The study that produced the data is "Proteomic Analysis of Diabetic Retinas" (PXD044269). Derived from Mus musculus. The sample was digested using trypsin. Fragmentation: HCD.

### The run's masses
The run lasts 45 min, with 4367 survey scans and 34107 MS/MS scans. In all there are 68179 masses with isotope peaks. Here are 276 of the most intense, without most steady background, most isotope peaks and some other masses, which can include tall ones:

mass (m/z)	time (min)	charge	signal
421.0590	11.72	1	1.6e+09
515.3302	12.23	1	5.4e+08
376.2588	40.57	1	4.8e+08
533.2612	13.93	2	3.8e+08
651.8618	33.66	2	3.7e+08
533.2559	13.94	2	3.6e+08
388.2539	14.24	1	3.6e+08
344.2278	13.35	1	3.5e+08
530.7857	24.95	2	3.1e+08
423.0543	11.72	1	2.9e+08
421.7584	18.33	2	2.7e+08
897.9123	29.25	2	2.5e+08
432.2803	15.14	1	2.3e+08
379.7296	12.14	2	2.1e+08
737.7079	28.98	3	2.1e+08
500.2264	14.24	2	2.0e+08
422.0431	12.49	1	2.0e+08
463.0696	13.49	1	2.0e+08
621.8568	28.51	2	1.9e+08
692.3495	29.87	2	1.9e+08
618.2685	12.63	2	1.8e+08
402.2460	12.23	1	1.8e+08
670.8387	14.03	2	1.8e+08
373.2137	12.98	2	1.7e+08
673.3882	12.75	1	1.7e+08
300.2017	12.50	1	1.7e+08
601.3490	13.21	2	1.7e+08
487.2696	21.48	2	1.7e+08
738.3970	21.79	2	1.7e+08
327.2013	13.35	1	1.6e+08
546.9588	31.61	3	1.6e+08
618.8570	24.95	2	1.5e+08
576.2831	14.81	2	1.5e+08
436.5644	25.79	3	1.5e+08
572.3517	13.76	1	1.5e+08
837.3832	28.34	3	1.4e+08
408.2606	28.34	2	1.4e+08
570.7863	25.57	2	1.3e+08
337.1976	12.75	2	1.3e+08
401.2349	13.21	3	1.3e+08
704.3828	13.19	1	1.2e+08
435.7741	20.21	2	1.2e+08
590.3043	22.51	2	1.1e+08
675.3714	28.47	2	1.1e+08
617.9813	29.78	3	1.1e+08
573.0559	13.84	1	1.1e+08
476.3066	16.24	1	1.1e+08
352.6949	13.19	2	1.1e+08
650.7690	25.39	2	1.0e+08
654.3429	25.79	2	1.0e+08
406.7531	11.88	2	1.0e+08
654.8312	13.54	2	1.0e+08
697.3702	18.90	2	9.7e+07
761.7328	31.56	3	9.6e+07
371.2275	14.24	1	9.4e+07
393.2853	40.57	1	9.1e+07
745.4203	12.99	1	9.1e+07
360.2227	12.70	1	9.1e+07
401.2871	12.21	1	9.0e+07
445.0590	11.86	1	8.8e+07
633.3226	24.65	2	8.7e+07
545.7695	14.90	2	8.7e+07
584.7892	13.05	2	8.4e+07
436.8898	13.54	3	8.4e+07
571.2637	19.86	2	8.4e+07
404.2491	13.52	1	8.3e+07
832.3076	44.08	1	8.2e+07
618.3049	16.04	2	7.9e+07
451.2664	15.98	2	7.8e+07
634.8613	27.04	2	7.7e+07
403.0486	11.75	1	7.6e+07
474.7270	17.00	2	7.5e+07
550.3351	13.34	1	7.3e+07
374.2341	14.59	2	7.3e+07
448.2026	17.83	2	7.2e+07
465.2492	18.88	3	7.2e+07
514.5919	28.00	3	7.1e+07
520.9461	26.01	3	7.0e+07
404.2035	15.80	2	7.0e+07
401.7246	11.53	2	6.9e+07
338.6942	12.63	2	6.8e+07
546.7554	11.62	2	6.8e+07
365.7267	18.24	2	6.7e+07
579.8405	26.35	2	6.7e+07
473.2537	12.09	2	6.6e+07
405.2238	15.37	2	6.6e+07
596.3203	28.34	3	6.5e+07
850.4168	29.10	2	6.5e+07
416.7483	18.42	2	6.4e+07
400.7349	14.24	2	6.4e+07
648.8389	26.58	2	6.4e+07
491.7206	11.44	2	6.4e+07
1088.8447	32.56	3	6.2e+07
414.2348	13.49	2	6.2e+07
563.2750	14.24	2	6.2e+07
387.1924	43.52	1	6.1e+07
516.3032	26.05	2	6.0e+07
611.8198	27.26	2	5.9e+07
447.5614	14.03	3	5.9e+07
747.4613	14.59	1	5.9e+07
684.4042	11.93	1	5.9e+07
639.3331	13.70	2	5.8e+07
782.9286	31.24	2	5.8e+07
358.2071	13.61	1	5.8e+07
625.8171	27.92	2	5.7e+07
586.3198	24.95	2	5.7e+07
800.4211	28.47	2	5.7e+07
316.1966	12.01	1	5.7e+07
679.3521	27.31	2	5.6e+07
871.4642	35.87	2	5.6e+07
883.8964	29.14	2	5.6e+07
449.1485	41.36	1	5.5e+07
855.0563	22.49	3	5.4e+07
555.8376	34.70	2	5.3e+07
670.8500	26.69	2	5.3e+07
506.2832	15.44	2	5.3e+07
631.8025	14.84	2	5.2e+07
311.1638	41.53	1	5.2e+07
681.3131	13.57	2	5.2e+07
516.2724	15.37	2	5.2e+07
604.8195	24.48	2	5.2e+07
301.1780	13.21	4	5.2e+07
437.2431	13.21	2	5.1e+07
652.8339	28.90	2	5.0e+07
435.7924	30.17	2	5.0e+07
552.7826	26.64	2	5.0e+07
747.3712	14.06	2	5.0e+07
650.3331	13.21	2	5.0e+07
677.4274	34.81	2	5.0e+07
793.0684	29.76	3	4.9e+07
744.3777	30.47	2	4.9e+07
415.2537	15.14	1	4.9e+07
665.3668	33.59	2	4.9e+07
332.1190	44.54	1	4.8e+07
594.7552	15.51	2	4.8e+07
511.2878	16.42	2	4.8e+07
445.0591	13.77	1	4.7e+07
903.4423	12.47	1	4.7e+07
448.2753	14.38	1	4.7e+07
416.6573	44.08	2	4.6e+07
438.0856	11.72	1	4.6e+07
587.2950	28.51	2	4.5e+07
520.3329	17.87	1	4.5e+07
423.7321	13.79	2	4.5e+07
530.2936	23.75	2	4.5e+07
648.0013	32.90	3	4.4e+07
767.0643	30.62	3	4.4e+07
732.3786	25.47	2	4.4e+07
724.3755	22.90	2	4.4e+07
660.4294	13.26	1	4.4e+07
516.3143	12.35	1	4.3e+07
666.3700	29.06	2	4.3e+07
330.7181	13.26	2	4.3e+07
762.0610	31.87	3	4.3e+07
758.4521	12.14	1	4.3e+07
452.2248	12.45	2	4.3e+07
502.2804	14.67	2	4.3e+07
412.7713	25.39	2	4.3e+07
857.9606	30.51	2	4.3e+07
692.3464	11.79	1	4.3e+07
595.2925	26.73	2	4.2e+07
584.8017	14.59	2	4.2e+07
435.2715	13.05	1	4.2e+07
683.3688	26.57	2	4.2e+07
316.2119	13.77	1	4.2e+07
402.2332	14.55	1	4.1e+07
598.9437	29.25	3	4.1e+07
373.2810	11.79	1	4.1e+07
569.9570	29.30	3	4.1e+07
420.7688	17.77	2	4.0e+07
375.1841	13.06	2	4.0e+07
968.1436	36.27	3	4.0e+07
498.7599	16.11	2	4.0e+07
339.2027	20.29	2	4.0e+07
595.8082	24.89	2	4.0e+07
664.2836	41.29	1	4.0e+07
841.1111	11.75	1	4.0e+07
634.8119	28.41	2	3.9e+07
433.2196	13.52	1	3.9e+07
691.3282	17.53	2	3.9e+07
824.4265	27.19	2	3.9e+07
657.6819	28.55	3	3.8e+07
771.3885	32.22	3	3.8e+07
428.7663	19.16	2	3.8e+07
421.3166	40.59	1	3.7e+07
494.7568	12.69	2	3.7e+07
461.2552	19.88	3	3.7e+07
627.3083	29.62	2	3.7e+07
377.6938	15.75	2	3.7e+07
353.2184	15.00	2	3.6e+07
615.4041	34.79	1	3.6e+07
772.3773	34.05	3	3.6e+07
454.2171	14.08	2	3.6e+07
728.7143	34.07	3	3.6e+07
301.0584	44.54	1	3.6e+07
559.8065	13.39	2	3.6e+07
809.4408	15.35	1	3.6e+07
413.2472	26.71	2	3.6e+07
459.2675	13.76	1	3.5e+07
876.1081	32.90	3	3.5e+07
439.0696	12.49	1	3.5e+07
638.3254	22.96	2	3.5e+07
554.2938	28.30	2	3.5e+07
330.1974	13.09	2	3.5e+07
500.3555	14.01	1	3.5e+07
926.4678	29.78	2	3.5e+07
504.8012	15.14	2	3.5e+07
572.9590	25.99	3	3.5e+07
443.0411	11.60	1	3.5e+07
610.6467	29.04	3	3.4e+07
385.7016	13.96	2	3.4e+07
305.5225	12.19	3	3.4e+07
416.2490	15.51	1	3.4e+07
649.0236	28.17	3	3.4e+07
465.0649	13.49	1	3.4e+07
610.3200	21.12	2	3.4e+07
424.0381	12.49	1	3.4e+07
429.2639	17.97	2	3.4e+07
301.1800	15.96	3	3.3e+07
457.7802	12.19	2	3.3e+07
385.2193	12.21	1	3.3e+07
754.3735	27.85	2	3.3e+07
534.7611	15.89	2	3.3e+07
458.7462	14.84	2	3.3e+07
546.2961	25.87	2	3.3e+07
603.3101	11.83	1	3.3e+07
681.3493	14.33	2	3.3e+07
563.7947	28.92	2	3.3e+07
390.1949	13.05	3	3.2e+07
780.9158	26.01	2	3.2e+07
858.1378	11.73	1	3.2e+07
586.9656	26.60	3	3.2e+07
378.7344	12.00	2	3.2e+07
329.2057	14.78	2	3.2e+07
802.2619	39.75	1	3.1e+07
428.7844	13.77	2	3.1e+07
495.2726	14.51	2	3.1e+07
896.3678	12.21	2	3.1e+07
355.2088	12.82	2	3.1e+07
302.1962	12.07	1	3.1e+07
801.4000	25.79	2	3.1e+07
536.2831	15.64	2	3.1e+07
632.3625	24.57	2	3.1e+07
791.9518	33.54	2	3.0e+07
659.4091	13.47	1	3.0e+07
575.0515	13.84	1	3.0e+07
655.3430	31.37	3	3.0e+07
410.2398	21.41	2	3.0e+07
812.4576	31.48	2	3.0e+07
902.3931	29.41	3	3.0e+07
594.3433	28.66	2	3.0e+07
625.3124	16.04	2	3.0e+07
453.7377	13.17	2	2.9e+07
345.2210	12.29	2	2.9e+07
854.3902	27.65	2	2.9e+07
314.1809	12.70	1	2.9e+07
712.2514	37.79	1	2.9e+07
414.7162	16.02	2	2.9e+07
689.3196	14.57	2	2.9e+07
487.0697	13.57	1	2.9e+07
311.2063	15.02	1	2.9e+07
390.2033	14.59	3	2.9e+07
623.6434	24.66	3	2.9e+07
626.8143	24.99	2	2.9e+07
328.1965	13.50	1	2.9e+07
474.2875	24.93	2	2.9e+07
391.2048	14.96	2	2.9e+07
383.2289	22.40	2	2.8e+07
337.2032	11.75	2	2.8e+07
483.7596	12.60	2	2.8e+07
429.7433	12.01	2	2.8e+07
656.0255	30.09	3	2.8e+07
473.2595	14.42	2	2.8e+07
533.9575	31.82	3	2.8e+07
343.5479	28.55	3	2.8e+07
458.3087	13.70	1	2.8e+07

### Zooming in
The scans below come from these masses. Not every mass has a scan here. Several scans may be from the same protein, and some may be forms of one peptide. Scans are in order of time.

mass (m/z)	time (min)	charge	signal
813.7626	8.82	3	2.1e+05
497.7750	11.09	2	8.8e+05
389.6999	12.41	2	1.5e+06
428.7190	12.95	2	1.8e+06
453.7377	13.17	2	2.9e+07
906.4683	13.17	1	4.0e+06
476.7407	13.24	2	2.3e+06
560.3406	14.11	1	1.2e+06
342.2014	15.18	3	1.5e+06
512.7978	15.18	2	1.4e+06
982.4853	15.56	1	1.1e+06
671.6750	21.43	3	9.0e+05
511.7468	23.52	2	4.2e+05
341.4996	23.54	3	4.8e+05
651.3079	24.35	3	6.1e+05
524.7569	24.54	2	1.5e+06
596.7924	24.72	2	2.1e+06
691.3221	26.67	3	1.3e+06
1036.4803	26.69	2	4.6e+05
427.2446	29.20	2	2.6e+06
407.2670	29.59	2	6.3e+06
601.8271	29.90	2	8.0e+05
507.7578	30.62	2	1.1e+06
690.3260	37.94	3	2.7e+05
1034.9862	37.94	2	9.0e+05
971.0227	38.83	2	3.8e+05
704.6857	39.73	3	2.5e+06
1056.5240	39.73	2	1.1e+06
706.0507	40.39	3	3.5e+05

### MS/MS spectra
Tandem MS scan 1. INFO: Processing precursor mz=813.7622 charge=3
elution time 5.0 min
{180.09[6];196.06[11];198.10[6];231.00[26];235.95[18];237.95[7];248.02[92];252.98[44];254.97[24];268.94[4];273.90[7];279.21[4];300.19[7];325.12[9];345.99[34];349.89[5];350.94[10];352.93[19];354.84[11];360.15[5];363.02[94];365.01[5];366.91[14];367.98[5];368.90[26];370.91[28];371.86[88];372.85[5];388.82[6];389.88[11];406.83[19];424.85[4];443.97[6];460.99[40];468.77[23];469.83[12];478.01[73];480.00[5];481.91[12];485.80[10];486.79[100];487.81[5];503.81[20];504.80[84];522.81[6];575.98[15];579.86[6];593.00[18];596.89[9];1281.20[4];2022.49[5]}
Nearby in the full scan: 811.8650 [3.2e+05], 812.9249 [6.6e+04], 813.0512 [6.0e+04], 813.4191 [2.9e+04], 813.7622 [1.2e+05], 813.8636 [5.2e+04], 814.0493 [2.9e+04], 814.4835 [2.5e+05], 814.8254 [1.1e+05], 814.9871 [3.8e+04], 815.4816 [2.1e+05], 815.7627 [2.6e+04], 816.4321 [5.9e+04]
Interpretation: unidentified

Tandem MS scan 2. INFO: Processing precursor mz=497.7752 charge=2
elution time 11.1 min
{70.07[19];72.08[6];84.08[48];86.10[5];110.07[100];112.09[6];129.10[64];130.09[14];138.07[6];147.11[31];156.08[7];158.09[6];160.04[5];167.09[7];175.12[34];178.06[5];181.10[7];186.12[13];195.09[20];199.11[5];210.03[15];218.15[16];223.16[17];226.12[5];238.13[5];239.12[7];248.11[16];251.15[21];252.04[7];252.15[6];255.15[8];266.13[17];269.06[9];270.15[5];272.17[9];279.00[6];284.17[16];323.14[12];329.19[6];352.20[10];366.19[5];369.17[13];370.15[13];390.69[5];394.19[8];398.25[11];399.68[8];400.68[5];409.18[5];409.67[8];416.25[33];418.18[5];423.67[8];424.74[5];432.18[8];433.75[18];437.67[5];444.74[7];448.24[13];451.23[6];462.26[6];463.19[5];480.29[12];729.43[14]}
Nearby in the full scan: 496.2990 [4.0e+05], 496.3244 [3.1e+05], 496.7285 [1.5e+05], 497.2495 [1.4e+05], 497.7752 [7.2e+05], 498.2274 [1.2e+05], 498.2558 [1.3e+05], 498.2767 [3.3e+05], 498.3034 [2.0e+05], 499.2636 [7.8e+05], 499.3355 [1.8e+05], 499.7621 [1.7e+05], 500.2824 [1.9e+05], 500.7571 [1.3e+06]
Interpretation: AGHGAGKPTAK
Assignment confidence: 0.99
From: Prolyl endopeptidase (Prep, Q9QUR6)
Peak identities:
147.11 → y1
218.15 → y2
416.25 → y4
729.43 → y8
433.75 → y9(2+)
462.26 → y10(2+)
266.13 → b3
394.19 → b5
129.10 → y1-18
130.09 → y1-17
398.25 → y4-18
424.74 → y9-18(2+)
248.11 → b3-18
238.13 → a3
270.15 → internal-PTA
70.07 → imm. P
84.08 → imm. K-17
110.07 → imm. H

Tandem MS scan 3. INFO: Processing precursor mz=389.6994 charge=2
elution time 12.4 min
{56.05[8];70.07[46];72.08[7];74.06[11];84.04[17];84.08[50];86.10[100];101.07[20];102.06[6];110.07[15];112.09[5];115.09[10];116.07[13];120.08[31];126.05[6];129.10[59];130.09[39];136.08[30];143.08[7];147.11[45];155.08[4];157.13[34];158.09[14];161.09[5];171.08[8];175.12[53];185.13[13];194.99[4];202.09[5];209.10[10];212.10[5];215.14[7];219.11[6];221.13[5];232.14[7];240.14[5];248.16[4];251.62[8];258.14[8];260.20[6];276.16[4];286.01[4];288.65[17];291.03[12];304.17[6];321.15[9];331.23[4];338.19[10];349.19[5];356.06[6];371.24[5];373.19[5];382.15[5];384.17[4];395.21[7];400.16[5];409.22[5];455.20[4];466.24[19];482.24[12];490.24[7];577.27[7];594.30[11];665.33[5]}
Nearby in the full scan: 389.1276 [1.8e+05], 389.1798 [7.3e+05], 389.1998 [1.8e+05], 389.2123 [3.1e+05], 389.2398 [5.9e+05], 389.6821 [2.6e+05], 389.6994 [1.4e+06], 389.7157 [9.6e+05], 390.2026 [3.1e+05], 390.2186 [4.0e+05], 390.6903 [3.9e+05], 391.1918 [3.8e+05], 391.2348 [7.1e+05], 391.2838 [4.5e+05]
Interpretation: unidentified

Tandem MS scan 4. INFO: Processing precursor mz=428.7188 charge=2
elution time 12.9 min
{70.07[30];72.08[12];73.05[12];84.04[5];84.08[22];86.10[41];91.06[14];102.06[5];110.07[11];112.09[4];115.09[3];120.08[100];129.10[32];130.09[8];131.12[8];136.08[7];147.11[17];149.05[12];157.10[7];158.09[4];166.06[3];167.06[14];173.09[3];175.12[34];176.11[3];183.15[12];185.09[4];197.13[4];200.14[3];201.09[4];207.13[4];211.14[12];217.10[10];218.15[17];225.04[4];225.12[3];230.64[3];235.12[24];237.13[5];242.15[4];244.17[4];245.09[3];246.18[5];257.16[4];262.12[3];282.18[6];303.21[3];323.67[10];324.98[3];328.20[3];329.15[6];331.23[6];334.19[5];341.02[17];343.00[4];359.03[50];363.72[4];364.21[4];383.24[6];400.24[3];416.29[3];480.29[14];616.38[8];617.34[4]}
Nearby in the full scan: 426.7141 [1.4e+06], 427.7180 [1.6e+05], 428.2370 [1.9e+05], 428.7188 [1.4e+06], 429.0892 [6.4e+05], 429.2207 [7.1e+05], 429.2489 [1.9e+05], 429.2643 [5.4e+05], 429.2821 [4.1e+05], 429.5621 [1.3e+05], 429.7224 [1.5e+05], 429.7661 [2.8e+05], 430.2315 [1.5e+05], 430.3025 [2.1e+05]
Interpretation: FNDPHVK
Assignment confidence: 0.80
From: U5 small nuclear ribonucleoprotein 200 kDa helicase (Snrnp200, Q6P4T2), if the peptide is right
Peak identities:
147.11 → y1
246.18 → y2
383.24 → y3
480.29 → y4
262.12 → b2
129.10 → y1-18
130.09 → y1-17
245.09 → b2-17
334.19 → internal-PHV
70.07 → imm. P
72.08 → imm. V
84.08 → imm. K-17
110.07 → imm. H
120.08 → imm. F

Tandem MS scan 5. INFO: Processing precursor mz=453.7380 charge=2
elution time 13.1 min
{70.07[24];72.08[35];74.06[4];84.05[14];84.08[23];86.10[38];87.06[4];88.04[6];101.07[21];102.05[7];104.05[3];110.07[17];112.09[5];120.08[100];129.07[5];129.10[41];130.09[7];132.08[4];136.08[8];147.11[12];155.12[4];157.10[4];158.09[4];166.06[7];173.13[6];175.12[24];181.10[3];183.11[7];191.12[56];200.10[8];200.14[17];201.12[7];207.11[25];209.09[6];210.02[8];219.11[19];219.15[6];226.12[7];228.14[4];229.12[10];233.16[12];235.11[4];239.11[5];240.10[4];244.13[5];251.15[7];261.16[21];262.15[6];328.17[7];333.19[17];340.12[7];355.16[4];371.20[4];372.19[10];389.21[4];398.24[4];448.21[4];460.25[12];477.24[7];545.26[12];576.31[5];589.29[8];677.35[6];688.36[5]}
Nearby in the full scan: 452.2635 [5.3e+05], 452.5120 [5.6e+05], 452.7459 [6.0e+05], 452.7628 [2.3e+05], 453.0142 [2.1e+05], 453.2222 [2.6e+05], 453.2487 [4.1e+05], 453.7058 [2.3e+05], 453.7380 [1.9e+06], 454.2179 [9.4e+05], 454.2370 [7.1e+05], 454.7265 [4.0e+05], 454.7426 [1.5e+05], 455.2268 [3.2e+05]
Interpretation: AFVEAQNK
Assignment confidence: 0.95
From: Prolyl endopeptidase (Prep, Q9QUR6)
Peak identities:
147.11 → y1
261.16 → y2
389.21 → y3
460.25 → y4
589.29 → y5
688.36 → y6
219.11 → b2
129.10 → y1-18
130.09 → y1-17
244.13 → y2-17
372.19 → y3-17
191.12 → a2
72.08 → imm. V
84.05 → imm. E-18
84.08 → imm. K-17
87.06 → imm. N
101.07 → imm. Q
102.05 → imm. E
120.08 → imm. F

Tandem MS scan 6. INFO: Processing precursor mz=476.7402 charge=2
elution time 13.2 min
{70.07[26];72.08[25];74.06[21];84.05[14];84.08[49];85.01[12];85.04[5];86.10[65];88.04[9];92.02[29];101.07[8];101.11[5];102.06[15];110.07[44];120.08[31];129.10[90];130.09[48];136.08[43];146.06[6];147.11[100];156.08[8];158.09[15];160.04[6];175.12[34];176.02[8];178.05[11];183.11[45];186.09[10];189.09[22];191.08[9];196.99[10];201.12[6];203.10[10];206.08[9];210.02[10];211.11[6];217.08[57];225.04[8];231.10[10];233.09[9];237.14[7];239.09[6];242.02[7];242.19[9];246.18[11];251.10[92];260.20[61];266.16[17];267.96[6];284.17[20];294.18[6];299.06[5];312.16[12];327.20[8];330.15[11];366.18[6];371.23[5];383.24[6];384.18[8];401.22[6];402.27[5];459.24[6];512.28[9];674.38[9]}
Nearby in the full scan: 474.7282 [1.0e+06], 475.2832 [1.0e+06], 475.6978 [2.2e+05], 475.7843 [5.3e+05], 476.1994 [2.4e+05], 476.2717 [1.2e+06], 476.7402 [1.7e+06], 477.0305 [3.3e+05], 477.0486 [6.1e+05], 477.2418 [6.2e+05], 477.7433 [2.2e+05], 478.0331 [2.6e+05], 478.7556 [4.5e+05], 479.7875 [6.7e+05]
Interpretation: [-17.0265]-QVTEEVHK
Assignment confidence: 0.99
From: Nucleoprotein TPR (Tpr, F6ZDS4)
Peak identities:
147.11 → y1
284.17 → y2
383.24 → y3
512.28 → y4
211.11 → b2
312.16 → b3
129.10 → y1-18
130.09 → y1-17
266.16 → y2-18
84.05 → a1
183.11 → a2
366.18 → internal-EVH
72.08 → imm. V
74.06 → imm. T
84.08 → imm. K-17
101.07 → imm. Q
101.11 → imm. K
102.06 → imm. E
110.07 → imm. H

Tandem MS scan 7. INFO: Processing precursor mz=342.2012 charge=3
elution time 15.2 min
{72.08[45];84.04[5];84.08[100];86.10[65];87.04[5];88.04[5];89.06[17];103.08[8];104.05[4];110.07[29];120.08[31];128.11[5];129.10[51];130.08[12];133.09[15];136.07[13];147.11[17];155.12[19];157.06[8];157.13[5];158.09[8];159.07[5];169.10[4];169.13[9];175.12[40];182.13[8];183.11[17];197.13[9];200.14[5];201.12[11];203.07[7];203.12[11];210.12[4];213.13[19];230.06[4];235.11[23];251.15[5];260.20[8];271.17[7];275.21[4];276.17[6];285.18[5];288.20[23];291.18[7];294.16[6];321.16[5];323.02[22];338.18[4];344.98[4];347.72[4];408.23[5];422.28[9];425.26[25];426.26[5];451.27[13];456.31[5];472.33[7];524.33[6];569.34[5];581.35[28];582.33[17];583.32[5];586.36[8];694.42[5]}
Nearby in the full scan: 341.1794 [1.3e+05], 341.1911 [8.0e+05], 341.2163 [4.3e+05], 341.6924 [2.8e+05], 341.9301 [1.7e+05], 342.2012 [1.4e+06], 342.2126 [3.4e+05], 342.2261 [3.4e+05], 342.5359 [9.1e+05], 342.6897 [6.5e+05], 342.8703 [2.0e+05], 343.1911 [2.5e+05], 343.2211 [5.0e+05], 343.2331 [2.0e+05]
Interpretation: KSDLGVHLR
Assignment confidence: 0.99
From: Transcriptional repressor CTCF (Ctcf, Q61164)
Peak identities:
175.12 → y1
288.20 → y2
425.26 → y3
213.13 → y3(2+)
524.33 → y4
581.35 → y5
291.18 → y5(2+)
694.42 → y6
347.72 → y6(2+)
158.09 → y1-17
408.23 → y3-17
582.33 → b6-18
72.08 → imm. V
84.08 → imm. K-17
86.10 → imm. L/I
88.04 → imm. D
110.07 → imm. H

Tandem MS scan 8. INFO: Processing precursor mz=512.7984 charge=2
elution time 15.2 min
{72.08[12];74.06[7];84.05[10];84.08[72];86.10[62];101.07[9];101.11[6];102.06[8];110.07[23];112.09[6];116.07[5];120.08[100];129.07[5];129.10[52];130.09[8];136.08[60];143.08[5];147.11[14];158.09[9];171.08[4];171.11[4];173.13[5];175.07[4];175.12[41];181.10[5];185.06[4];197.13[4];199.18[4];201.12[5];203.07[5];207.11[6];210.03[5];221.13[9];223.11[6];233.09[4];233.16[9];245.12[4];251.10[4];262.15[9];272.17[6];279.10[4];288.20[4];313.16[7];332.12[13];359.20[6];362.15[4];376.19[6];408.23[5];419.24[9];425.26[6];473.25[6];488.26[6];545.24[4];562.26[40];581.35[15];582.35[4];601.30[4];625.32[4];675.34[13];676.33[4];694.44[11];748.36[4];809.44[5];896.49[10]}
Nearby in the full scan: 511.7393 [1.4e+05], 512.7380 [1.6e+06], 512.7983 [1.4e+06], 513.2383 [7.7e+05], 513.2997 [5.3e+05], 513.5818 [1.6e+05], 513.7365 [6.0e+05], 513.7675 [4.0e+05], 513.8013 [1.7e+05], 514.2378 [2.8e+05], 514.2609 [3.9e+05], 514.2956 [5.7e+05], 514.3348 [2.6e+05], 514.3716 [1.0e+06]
Same neutral mass as scan 7, in a different charge state and at about the same time. Recurring here: that scan's y1, y2, y3, y5 and y6.
Interpretation: KSDLGVHLR
Assignment confidence: 0.99
From: Transcriptional repressor CTCF (Ctcf, Q61164)
Peak identities:
175.12 → y1
288.20 → y2
425.26 → y3
581.35 → y5
694.44 → y6
896.49 → y8
158.09 → y1-17
408.23 → y3-17
101.11 → a1
72.08 → imm. V
84.08 → imm. K-17
86.10 → imm. L/I
110.07 → imm. H
112.09 → imm. R-17

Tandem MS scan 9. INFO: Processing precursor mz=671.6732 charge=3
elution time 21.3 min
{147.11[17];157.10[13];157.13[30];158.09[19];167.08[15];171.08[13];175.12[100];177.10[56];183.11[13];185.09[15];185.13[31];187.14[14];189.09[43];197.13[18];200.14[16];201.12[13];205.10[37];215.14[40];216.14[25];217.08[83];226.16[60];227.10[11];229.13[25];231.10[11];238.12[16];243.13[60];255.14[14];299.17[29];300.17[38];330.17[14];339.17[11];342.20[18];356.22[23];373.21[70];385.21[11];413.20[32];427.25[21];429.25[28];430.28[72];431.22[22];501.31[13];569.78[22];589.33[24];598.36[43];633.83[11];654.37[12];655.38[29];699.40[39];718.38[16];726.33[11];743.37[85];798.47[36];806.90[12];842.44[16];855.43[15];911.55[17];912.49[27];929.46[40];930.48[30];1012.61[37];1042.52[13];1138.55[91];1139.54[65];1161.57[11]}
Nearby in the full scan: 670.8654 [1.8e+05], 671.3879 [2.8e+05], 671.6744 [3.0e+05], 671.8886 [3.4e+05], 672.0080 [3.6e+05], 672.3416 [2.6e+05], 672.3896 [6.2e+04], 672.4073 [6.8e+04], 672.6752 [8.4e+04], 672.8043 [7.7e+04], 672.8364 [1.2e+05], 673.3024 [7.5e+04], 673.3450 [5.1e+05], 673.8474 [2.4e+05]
Interpretation: GFVPSATSKPEGHESLVDR
Assignment confidence: 0.90
From: Valine--tRNA ligase (Vars1, Q9Z1Q9)
Peak identities:
175.12 → y1
589.33 → y5
718.38 → y6
855.43 → y7
1138.55 → y10
569.78 → y10(2+)
633.83 → y11(2+)
806.90 → y15(2+)
205.10 → b2
158.09 → y1-17
177.10 → a2
330.17 → internal-ESL

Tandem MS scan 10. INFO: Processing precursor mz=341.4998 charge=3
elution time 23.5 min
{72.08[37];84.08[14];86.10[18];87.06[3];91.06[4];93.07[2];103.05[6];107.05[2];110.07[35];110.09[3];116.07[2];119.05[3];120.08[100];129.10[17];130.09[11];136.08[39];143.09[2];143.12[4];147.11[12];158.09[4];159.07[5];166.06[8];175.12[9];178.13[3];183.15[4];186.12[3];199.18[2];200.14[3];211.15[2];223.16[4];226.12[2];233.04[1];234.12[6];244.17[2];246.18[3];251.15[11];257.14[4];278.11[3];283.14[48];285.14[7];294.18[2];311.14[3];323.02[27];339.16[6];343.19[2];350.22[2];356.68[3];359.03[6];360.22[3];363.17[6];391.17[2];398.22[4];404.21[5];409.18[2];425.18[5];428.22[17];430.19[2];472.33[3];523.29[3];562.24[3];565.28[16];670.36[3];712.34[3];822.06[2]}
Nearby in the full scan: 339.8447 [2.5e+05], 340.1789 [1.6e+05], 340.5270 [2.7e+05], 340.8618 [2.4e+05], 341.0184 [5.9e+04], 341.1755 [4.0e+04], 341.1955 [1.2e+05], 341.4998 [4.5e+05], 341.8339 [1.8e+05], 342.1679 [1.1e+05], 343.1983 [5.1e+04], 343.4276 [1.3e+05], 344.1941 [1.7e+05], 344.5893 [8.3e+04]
Interpretation: FYFHD[-18.0106]GVR
Assignment confidence: 0.85
From: Importin-5 (Ipo5, Q8BKC5)
Peak identities:
175.12 → y1
428.22 → y4
565.28 → y5
283.14 → y5(2+)
712.34 → y6
356.68 → y6(2+)
311.14 → b2
158.09 → y1-17
72.08 → imm. V
110.07 → imm. H
120.08 → imm. F
136.08 → imm. Y

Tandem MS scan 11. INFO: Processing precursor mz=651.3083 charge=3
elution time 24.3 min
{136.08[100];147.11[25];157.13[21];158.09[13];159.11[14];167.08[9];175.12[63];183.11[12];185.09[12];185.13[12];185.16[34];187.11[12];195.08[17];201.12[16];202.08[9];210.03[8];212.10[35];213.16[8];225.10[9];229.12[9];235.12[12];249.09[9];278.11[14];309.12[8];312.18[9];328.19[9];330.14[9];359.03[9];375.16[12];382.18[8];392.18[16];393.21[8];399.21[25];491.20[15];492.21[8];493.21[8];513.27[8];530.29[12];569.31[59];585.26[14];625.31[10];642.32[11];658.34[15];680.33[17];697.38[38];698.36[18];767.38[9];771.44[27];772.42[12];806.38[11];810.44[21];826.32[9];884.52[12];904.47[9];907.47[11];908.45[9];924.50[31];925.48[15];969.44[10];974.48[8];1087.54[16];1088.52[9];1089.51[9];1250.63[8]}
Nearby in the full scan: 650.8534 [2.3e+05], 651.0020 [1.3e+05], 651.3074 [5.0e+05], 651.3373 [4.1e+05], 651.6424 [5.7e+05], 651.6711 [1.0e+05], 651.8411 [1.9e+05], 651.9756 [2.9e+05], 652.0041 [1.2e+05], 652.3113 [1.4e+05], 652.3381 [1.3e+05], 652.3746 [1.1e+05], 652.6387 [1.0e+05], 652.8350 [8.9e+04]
Interpretation: M[+15.9949]TQNPNYYNLQGISHR
Assignment confidence: 0.99
From: U5 small nuclear ribonucleoprotein 200 kDa helicase (Snrnp200, Q6P4T2)
Peak identities:
175.12 → y1
312.18 → y2
399.21 → y3
569.31 → y5
697.38 → y6
924.50 → y8
1250.63 → y10
249.09 → b2
491.20 → b4
158.09 → y1-17
382.18 → y3-17
907.47 → y8-17
185.09 → b2-64
136.08 → imm. Y

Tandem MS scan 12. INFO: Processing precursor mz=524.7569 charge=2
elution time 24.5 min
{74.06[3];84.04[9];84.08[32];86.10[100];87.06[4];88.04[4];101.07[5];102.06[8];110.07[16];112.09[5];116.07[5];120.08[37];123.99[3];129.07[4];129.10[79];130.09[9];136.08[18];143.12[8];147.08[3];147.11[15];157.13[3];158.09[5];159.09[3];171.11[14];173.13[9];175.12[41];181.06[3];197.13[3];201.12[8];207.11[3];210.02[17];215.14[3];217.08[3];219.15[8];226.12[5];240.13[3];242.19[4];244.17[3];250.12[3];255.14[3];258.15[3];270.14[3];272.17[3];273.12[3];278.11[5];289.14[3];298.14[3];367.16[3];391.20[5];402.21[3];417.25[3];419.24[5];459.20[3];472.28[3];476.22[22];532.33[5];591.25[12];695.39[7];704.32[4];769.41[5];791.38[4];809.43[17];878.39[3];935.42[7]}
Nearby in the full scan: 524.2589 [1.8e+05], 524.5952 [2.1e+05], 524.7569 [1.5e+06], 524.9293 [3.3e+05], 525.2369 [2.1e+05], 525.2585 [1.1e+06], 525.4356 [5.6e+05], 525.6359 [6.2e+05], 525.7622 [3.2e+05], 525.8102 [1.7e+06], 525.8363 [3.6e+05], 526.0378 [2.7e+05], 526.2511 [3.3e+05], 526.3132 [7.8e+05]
Interpretation: LGSSLDWDR
Assignment confidence: 0.99
From: Valine--tRNA ligase (Vars1, Q9Z1Q9)
Peak identities:
175.12 → y1
476.22 → y3
591.25 → y4
935.42 → y8
171.11 → b2
258.15 → b3
158.09 → y1-17
273.12 → y2-17
240.13 → b3-18
143.12 → a2
86.10 → imm. L/I
88.04 → imm. D
112.09 → imm. R-17
159.09 → imm. W

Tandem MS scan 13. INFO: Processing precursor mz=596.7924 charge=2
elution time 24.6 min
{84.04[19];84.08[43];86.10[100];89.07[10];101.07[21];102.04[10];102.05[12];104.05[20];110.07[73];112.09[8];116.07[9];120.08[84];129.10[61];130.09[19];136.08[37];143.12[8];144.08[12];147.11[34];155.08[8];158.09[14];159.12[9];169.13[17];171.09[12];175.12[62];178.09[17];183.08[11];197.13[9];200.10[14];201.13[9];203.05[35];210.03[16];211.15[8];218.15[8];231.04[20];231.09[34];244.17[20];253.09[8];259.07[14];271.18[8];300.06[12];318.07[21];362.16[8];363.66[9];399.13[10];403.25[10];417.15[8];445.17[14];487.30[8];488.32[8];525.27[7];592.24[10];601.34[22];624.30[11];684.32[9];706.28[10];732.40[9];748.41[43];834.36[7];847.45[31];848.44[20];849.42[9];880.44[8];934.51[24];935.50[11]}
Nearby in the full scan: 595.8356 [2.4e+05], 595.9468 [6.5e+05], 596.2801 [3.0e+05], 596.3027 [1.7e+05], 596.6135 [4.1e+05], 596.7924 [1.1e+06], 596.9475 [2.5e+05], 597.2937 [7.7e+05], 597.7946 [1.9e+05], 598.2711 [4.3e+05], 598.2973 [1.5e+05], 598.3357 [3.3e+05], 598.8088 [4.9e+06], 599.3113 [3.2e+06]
Interpretation: M[+15.9949]E[-18.0106]SVFNQAIR
Assignment confidence: 0.90
From: Cytoplasmic FMR1-interacting protein 2 (Cyfip2, Q5SQX6)
Peak identities:
175.12 → y1
487.30 → y4
601.34 → y5
748.41 → y6
934.51 → y8
259.07 → b2
445.17 → b4
592.24 → b5
706.28 → b6
158.09 → y1-17
271.18 → y2-17
84.04 → imm. Q-17
86.10 → imm. L/I
101.07 → imm. Q
104.05 → imm. M
112.09 → imm. R-17
120.08 → imm. F

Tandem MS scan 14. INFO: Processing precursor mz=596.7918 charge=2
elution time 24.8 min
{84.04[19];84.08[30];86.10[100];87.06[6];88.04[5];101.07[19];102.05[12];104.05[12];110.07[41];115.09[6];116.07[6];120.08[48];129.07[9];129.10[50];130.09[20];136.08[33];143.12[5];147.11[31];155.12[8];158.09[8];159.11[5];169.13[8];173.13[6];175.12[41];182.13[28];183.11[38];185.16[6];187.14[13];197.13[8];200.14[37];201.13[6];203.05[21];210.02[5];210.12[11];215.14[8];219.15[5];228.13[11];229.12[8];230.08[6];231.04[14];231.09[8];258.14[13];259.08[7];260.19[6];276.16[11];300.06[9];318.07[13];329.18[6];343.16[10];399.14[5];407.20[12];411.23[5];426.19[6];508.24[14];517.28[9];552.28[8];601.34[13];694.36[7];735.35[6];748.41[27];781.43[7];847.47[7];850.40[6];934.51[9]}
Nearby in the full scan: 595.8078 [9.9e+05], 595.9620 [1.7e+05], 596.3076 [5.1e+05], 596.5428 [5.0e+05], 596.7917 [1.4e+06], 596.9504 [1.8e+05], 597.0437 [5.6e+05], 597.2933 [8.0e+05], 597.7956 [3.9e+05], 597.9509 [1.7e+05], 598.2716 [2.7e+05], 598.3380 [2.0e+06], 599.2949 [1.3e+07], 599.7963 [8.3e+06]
The same precursor as scan 13 and at about the same time. Recurring here: that scan's b2, y1, y5, y6 and y8.
Interpretation: M[+15.9949]E[-18.0106]SVFNQAIR
Assignment confidence: 0.55
From: Cytoplasmic FMR1-interacting protein 2 (Cyfip2, Q5SQX6), if the peptide is right
Peak identities:
175.12 → y1
601.34 → y5
748.41 → y6
847.47 → y7
934.51 → y8
259.08 → b2
158.09 → y1-17
84.04 → imm. Q-17
86.10 → imm. L/I
87.06 → imm. N
101.07 → imm. Q
104.05 → imm. M
120.08 → imm. F

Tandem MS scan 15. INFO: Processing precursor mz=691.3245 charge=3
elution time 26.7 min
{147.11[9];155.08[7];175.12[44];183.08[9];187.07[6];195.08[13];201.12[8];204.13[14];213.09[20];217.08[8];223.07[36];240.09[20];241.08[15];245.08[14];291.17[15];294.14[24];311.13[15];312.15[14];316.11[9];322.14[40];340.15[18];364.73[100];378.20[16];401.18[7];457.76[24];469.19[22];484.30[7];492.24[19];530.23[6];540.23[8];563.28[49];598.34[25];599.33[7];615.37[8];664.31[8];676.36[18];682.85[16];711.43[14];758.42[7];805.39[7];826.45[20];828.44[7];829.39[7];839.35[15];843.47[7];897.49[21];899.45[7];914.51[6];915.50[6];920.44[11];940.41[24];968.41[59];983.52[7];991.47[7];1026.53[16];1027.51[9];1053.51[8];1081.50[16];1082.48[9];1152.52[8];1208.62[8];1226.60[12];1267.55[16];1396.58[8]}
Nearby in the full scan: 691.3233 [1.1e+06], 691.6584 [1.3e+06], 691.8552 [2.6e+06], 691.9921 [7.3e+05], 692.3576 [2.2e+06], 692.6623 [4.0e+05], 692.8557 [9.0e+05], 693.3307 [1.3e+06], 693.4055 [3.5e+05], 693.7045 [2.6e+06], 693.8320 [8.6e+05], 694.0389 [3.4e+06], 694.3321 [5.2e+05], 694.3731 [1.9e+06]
Interpretation: [-17.0265]-QAQQERDELADEIANSSGK
Assignment confidence: 0.99
From: Myosin-9 (Myh9, Q8VDD5)
Peak identities:
147.11 → y1
204.13 → y2
291.17 → y3
378.20 → y4
492.24 → y5
563.28 → y6
676.36 → y7
805.39 → y8
920.44 → y9
991.47 → y10
183.08 → b2
311.13 → b3
839.35 → b7
968.41 → b8
1081.50 → b9
1152.52 → b10
1267.55 → b11
1396.58 → b12
155.08 → a2
940.41 → a8
401.18 → internal-ERD

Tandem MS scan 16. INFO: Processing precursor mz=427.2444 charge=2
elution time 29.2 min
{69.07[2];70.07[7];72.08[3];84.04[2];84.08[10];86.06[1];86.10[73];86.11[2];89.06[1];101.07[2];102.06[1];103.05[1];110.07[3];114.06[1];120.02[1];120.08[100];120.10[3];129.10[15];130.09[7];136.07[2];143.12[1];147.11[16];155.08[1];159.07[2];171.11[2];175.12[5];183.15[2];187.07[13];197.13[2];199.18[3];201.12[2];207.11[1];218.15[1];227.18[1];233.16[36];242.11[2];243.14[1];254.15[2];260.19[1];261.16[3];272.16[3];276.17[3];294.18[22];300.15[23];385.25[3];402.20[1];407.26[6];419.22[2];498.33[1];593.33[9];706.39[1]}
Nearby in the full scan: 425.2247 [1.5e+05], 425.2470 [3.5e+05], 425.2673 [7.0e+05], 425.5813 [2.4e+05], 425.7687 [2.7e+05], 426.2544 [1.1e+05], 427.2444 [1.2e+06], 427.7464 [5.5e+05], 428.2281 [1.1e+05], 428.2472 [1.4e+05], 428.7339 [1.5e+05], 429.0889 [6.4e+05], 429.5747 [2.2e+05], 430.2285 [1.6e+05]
Interpretation: unassigned

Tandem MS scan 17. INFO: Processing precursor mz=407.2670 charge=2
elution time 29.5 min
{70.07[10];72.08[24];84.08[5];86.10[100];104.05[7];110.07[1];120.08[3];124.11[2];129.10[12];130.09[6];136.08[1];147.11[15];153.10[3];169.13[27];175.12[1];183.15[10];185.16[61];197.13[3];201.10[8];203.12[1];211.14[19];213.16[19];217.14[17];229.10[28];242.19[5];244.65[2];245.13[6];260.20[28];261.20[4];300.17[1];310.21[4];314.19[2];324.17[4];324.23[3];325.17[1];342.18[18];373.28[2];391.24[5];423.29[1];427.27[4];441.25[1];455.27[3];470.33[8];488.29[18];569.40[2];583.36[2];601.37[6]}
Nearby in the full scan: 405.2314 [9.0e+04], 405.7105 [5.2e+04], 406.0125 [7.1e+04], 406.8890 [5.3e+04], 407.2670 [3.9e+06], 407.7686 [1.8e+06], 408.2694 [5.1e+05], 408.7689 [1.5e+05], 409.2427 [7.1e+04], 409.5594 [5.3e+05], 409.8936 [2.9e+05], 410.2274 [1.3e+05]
Interpretation: LVLPMIK
Assignment confidence: 0.80
From: Importin-5 (Ipo5, Q8BKC5), if the peptide is right
Peak identities:
147.11 → y1
260.20 → y2
391.24 → y3
488.29 → y4
244.65 → y4(2+)
601.37 → y5
213.16 → b2
423.29 → b4
129.10 → y1-18
130.09 → y1-17
242.19 → y2-18
185.16 → a2
183.15 → internal-LP-28
201.10 → internal-PM-28
211.14 → internal-LP
217.14 → internal-MI-28
229.10 → internal-PM
245.13 → internal-MI
310.21 → internal-VLP
342.18 → internal-LPM
441.25 → internal-VLPM
455.27 → internal-LPMI
70.07 → imm. P
72.08 → imm. V
84.08 → imm. K-17
86.10 → imm. L/I
104.05 → imm. M

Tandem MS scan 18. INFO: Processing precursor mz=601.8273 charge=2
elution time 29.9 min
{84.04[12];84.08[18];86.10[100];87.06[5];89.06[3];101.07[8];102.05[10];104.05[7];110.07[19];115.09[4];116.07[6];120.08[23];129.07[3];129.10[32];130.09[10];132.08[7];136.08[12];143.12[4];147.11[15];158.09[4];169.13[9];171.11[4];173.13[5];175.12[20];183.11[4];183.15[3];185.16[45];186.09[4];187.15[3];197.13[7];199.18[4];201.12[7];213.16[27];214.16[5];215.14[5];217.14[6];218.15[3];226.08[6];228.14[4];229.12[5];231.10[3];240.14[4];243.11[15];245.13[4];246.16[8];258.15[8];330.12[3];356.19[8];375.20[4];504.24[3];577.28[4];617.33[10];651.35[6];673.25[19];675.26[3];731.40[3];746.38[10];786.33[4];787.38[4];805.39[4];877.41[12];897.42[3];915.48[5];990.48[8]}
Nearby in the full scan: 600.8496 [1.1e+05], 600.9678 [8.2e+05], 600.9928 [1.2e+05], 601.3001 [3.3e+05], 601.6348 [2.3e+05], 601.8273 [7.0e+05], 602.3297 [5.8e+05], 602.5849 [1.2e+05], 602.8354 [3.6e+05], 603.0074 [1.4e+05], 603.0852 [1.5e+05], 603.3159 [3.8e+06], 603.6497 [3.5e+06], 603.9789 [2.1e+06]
Interpretation: VLLMELEEAR
Assignment confidence: 0.99
From: Nucleoprotein TPR (Tpr, F6ZDS4)
Peak identities:
175.12 → y1
246.16 → y2
375.20 → y3
504.24 → y4
617.33 → y5
746.38 → y6
877.41 → y7
990.48 → y8
213.16 → b2
158.09 → y1-17
185.16 → a2
217.14 → internal-LM-28
245.13 → internal-LM
84.04 → imm. E-18
86.10 → imm. L/I
102.05 → imm. E
104.05 → imm. M

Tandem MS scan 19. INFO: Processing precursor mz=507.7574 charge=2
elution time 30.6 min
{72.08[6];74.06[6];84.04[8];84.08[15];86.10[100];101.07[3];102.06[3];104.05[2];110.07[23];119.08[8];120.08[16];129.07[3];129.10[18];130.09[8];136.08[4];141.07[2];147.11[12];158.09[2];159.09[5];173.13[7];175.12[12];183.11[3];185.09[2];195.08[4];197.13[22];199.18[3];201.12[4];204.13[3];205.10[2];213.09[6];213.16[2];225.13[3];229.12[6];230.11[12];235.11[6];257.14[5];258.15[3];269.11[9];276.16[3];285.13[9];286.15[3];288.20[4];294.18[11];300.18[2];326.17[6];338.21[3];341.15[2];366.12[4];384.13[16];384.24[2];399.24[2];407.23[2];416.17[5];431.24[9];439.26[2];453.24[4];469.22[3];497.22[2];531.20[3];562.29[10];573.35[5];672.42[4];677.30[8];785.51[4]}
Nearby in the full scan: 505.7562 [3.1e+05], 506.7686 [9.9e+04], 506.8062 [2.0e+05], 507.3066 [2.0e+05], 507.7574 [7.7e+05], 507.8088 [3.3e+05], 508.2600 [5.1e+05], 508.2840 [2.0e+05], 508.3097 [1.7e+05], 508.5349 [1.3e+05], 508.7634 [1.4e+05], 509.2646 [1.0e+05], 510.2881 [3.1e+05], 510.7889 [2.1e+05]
Interpretation: [-17.0265]-QLLDMHFK
Assignment confidence: 0.99
From: Transcriptional repressor CTCF (Ctcf, Q61164)
Peak identities:
147.11 → y1
294.18 → y2
431.24 → y3
562.29 → y4
677.30 → y5
225.13 → b2
338.21 → b3
453.24 → b4
129.10 → y1-18
130.09 → y1-17
84.04 → a1
197.13 → a2
201.12 → internal-LD-28
229.12 → internal-LD
257.14 → internal-HF-28
269.11 → internal-MH
285.13 → internal-HF
384.13 → internal-DMH
416.17 → internal-MHF
497.22 → internal-LDMH
84.08 → imm. K-17
86.10 → imm. L/I
101.07 → imm. Q
104.05 → imm. M
110.07 → imm. H
120.08 → imm. F

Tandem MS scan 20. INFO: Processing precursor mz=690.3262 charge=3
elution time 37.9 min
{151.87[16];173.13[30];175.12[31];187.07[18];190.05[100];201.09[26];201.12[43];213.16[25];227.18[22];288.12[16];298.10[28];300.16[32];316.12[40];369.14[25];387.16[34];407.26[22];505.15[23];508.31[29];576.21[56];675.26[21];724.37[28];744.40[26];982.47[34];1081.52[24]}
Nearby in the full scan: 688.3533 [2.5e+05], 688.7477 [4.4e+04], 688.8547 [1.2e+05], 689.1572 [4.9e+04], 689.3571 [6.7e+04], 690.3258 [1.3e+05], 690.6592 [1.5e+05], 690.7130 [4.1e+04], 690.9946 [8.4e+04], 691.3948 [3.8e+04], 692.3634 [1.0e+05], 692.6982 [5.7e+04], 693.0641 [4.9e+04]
Interpretation: [+42.0106]-M[+15.9949]EGEAVEAIVEESETFIK
Assignment confidence: 0.90
From: Transcriptional repressor CTCF (Ctcf, Q61164)
Peak identities:
407.26 → y3
508.31 → y4
724.37 → y6
982.47 → y8
1081.52 → y9
190.05 → b1
505.15 → b4
576.21 → b5
675.26 → b6
187.07 → internal-EG
201.09 → internal-EA
213.16 → internal-IV

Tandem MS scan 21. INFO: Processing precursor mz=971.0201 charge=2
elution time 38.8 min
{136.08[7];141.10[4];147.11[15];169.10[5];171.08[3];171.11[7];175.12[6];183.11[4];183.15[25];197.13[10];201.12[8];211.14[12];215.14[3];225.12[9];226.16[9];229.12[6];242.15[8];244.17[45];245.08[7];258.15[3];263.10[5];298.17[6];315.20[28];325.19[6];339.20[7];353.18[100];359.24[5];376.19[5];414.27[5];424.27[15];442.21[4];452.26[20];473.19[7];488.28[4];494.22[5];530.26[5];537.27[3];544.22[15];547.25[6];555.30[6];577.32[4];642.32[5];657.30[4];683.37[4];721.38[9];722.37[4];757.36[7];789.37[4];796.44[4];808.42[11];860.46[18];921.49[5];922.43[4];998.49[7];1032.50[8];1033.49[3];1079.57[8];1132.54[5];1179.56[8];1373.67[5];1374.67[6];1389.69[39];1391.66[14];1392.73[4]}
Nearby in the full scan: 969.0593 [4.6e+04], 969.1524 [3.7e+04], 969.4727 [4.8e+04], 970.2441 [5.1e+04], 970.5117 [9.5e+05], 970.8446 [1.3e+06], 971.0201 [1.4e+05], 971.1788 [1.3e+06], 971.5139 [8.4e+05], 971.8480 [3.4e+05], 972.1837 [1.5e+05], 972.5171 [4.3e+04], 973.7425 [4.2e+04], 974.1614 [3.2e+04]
Interpretation: QLQVVPPFGDMQIELAR
Assignment confidence: 0.99
From: a variant or close relative of Cytoplasmic FMR1-interacting protein 2 (Cyfip2, Q5SQX6)
Peak identities:
175.12 → y1
359.24 → y3
488.28 → y4
860.46 → y7
1032.50 → y9
1179.56 → y10
1373.67 → y12
242.15 → b2
225.12 → b2-17
353.18 → b3-17
452.26 → b4-17
1374.67 → y12 isotope

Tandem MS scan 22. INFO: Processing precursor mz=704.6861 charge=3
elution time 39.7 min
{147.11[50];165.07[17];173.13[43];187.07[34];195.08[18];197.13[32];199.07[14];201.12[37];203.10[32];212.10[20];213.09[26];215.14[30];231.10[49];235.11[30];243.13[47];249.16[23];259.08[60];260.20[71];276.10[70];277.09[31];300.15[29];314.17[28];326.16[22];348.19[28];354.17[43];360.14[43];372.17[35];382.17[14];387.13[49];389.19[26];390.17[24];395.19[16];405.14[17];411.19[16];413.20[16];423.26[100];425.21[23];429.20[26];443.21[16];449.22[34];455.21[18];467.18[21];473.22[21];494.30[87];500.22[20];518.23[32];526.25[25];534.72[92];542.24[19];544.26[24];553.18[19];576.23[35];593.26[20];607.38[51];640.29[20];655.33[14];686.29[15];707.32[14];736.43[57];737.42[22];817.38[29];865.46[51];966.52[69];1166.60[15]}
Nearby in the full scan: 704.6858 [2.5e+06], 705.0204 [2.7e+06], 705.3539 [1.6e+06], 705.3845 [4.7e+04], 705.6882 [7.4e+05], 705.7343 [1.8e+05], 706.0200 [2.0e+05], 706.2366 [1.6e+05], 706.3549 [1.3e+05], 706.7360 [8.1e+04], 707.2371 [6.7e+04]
Interpretation: ADLEM[+15.9949]QIESLTEELAYLK
Assignment confidence: 0.99
From: Keratin, type I cytoskeletal 10 (KRT10, P13645, Homo sapiens) (or a close relative), a common contaminant
Peak identities:
147.11 → y1
260.20 → y2
423.26 → y3
494.30 → y4
607.38 → y5
736.43 → y6
865.46 → y7
966.52 → y8
187.07 → b2
300.15 → b3
429.20 → b4
576.23 → b5
817.38 → b7
411.19 → b4-18
640.29 → b6-64
686.29 → b6-18
314.17 → internal-ELA
348.19 → internal-LAY
360.14 → internal-TEE
387.13 → internal-EM[+15.9949]Q-18
389.19 → internal-M[+15.9949]QI
390.17 → internal-LEM[+15.9949]
405.14 → internal-EM[+15.9949]Q
443.21 → internal-EELA
473.22 → internal-LTEE
518.23 → internal-LEM[+15.9949]Q

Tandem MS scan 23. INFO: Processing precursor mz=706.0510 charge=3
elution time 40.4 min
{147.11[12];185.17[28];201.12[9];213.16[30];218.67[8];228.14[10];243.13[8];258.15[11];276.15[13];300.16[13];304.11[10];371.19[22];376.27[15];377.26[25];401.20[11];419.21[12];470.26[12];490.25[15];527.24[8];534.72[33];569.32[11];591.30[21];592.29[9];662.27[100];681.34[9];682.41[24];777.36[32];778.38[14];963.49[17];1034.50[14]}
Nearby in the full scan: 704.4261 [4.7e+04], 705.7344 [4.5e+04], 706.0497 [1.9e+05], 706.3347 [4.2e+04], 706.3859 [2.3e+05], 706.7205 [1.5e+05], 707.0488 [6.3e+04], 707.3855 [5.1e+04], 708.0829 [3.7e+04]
Interpretation: LVLEQVVTSIASVADTAE[+14.0157]EK
Assignment confidence: 0.40
From: Importin-5 (Ipo5, Q8BKC5), if the peptide is right
Peak identities:
147.11 → y1
276.15 → y2
419.21 → y3
490.25 → y4
591.30 → y5
777.36 → y7
1034.50 → y10
213.16 → b2
682.41 → b6
258.15 → y2-18
401.20 → y3-18
185.17 → a2
201.12 → internal-VT
243.13 → internal-LE
371.19 → internal-LEQ
470.26 → internal-VLEQ

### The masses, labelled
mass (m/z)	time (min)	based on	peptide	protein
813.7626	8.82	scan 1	unassigned	-
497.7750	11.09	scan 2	AGHGAGKPTAK	Prep
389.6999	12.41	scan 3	unassigned	-
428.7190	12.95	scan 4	FNDPHVK (uncertain)	Snrnp200, if the peptide is right
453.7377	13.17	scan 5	AFVEAQNK	Prep
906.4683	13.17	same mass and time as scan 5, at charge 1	AFVEAQNK	Prep
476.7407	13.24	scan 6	[-17.0265]-QVTEEVHK	Tpr
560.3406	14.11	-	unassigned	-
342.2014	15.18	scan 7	KSDLGVHLR	Ctcf
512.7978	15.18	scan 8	KSDLGVHLR	Ctcf
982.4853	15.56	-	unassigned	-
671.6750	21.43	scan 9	GFVPSATSKPEGHESLVDR	Vars1
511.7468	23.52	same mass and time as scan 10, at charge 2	FYFHD[-18.0106]GVR	Ipo5
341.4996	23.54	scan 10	FYFHD[-18.0106]GVR	Ipo5
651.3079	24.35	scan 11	M[+15.9949]TQNPNYYNLQGISHR	Snrnp200
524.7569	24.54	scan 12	LGSSLDWDR	Vars1
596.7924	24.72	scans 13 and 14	M[+15.9949]E[-18.0106]SVFNQAIR	Cyfip2
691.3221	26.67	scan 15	[-17.0265]-QAQQERDELADEIANSSGK	Myh9
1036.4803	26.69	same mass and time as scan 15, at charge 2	[-17.0265]-QAQQERDELADEIANSSGK	Myh9
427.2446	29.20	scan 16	unassigned	-
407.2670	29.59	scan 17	LVLPMIK (uncertain)	Ipo5, if the peptide is right
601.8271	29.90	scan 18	VLLMELEEAR	Tpr
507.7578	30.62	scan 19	[-17.0265]-QLLDMHFK	Ctcf
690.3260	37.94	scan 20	[+42.0106]-M[+15.9949]EGEAVEAIVEESETFIK	Ctcf
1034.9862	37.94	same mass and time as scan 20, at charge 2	[+42.0106]-M[+15.9949]EGEAVEAIVEESETFIK	Ctcf
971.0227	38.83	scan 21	QLQVVPPFGDMQIELAR	a variant or close relative of Cyfip2
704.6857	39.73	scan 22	ADLEM[+15.9949]QIESLTEELAYLK	KRT10 of Homo sapiens (or a close relative), a contaminant
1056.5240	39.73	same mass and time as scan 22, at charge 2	ADLEM[+15.9949]QIESLTEELAYLK	KRT10 of Homo sapiens (or a close relative), a contaminant
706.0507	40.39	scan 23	LVLEQVVTSIASVADTAE[+14.0157]EK (only a guess)	Ipo5, if the peptide is right

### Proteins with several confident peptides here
- Scans 2 and 5: 2 peptides of Prolyl endopeptidase (Prep, Q9QUR6). These scans cover residues 41-48 and 678-688 of its 710 residues.
- Scans 6 and 18: 2 peptides of Nucleoprotein TPR (Tpr, F6ZDS4). These scans cover residues 576-585 and 1055-1062 of its 2431 residues.
- Scans 7, 8, 19 and 20: 3 peptides of Transcriptional repressor CTCF (Ctcf, Q61164). These scans cover residues 1-18, 449-457 and 536-543 of its 736 residues.
- Scans 9 and 12: 2 peptides of Valine--tRNA ligase (Vars1, Q9Z1Q9). These scans cover residues 433-441 and 966-984 of its 1263 residues.
- Scans 13 and 21: 2 peptides of Cytoplasmic FMR1-interacting protein 2 (Cyfip2, Q5SQX6) or of its close relatives. Scan 14 may belong here too.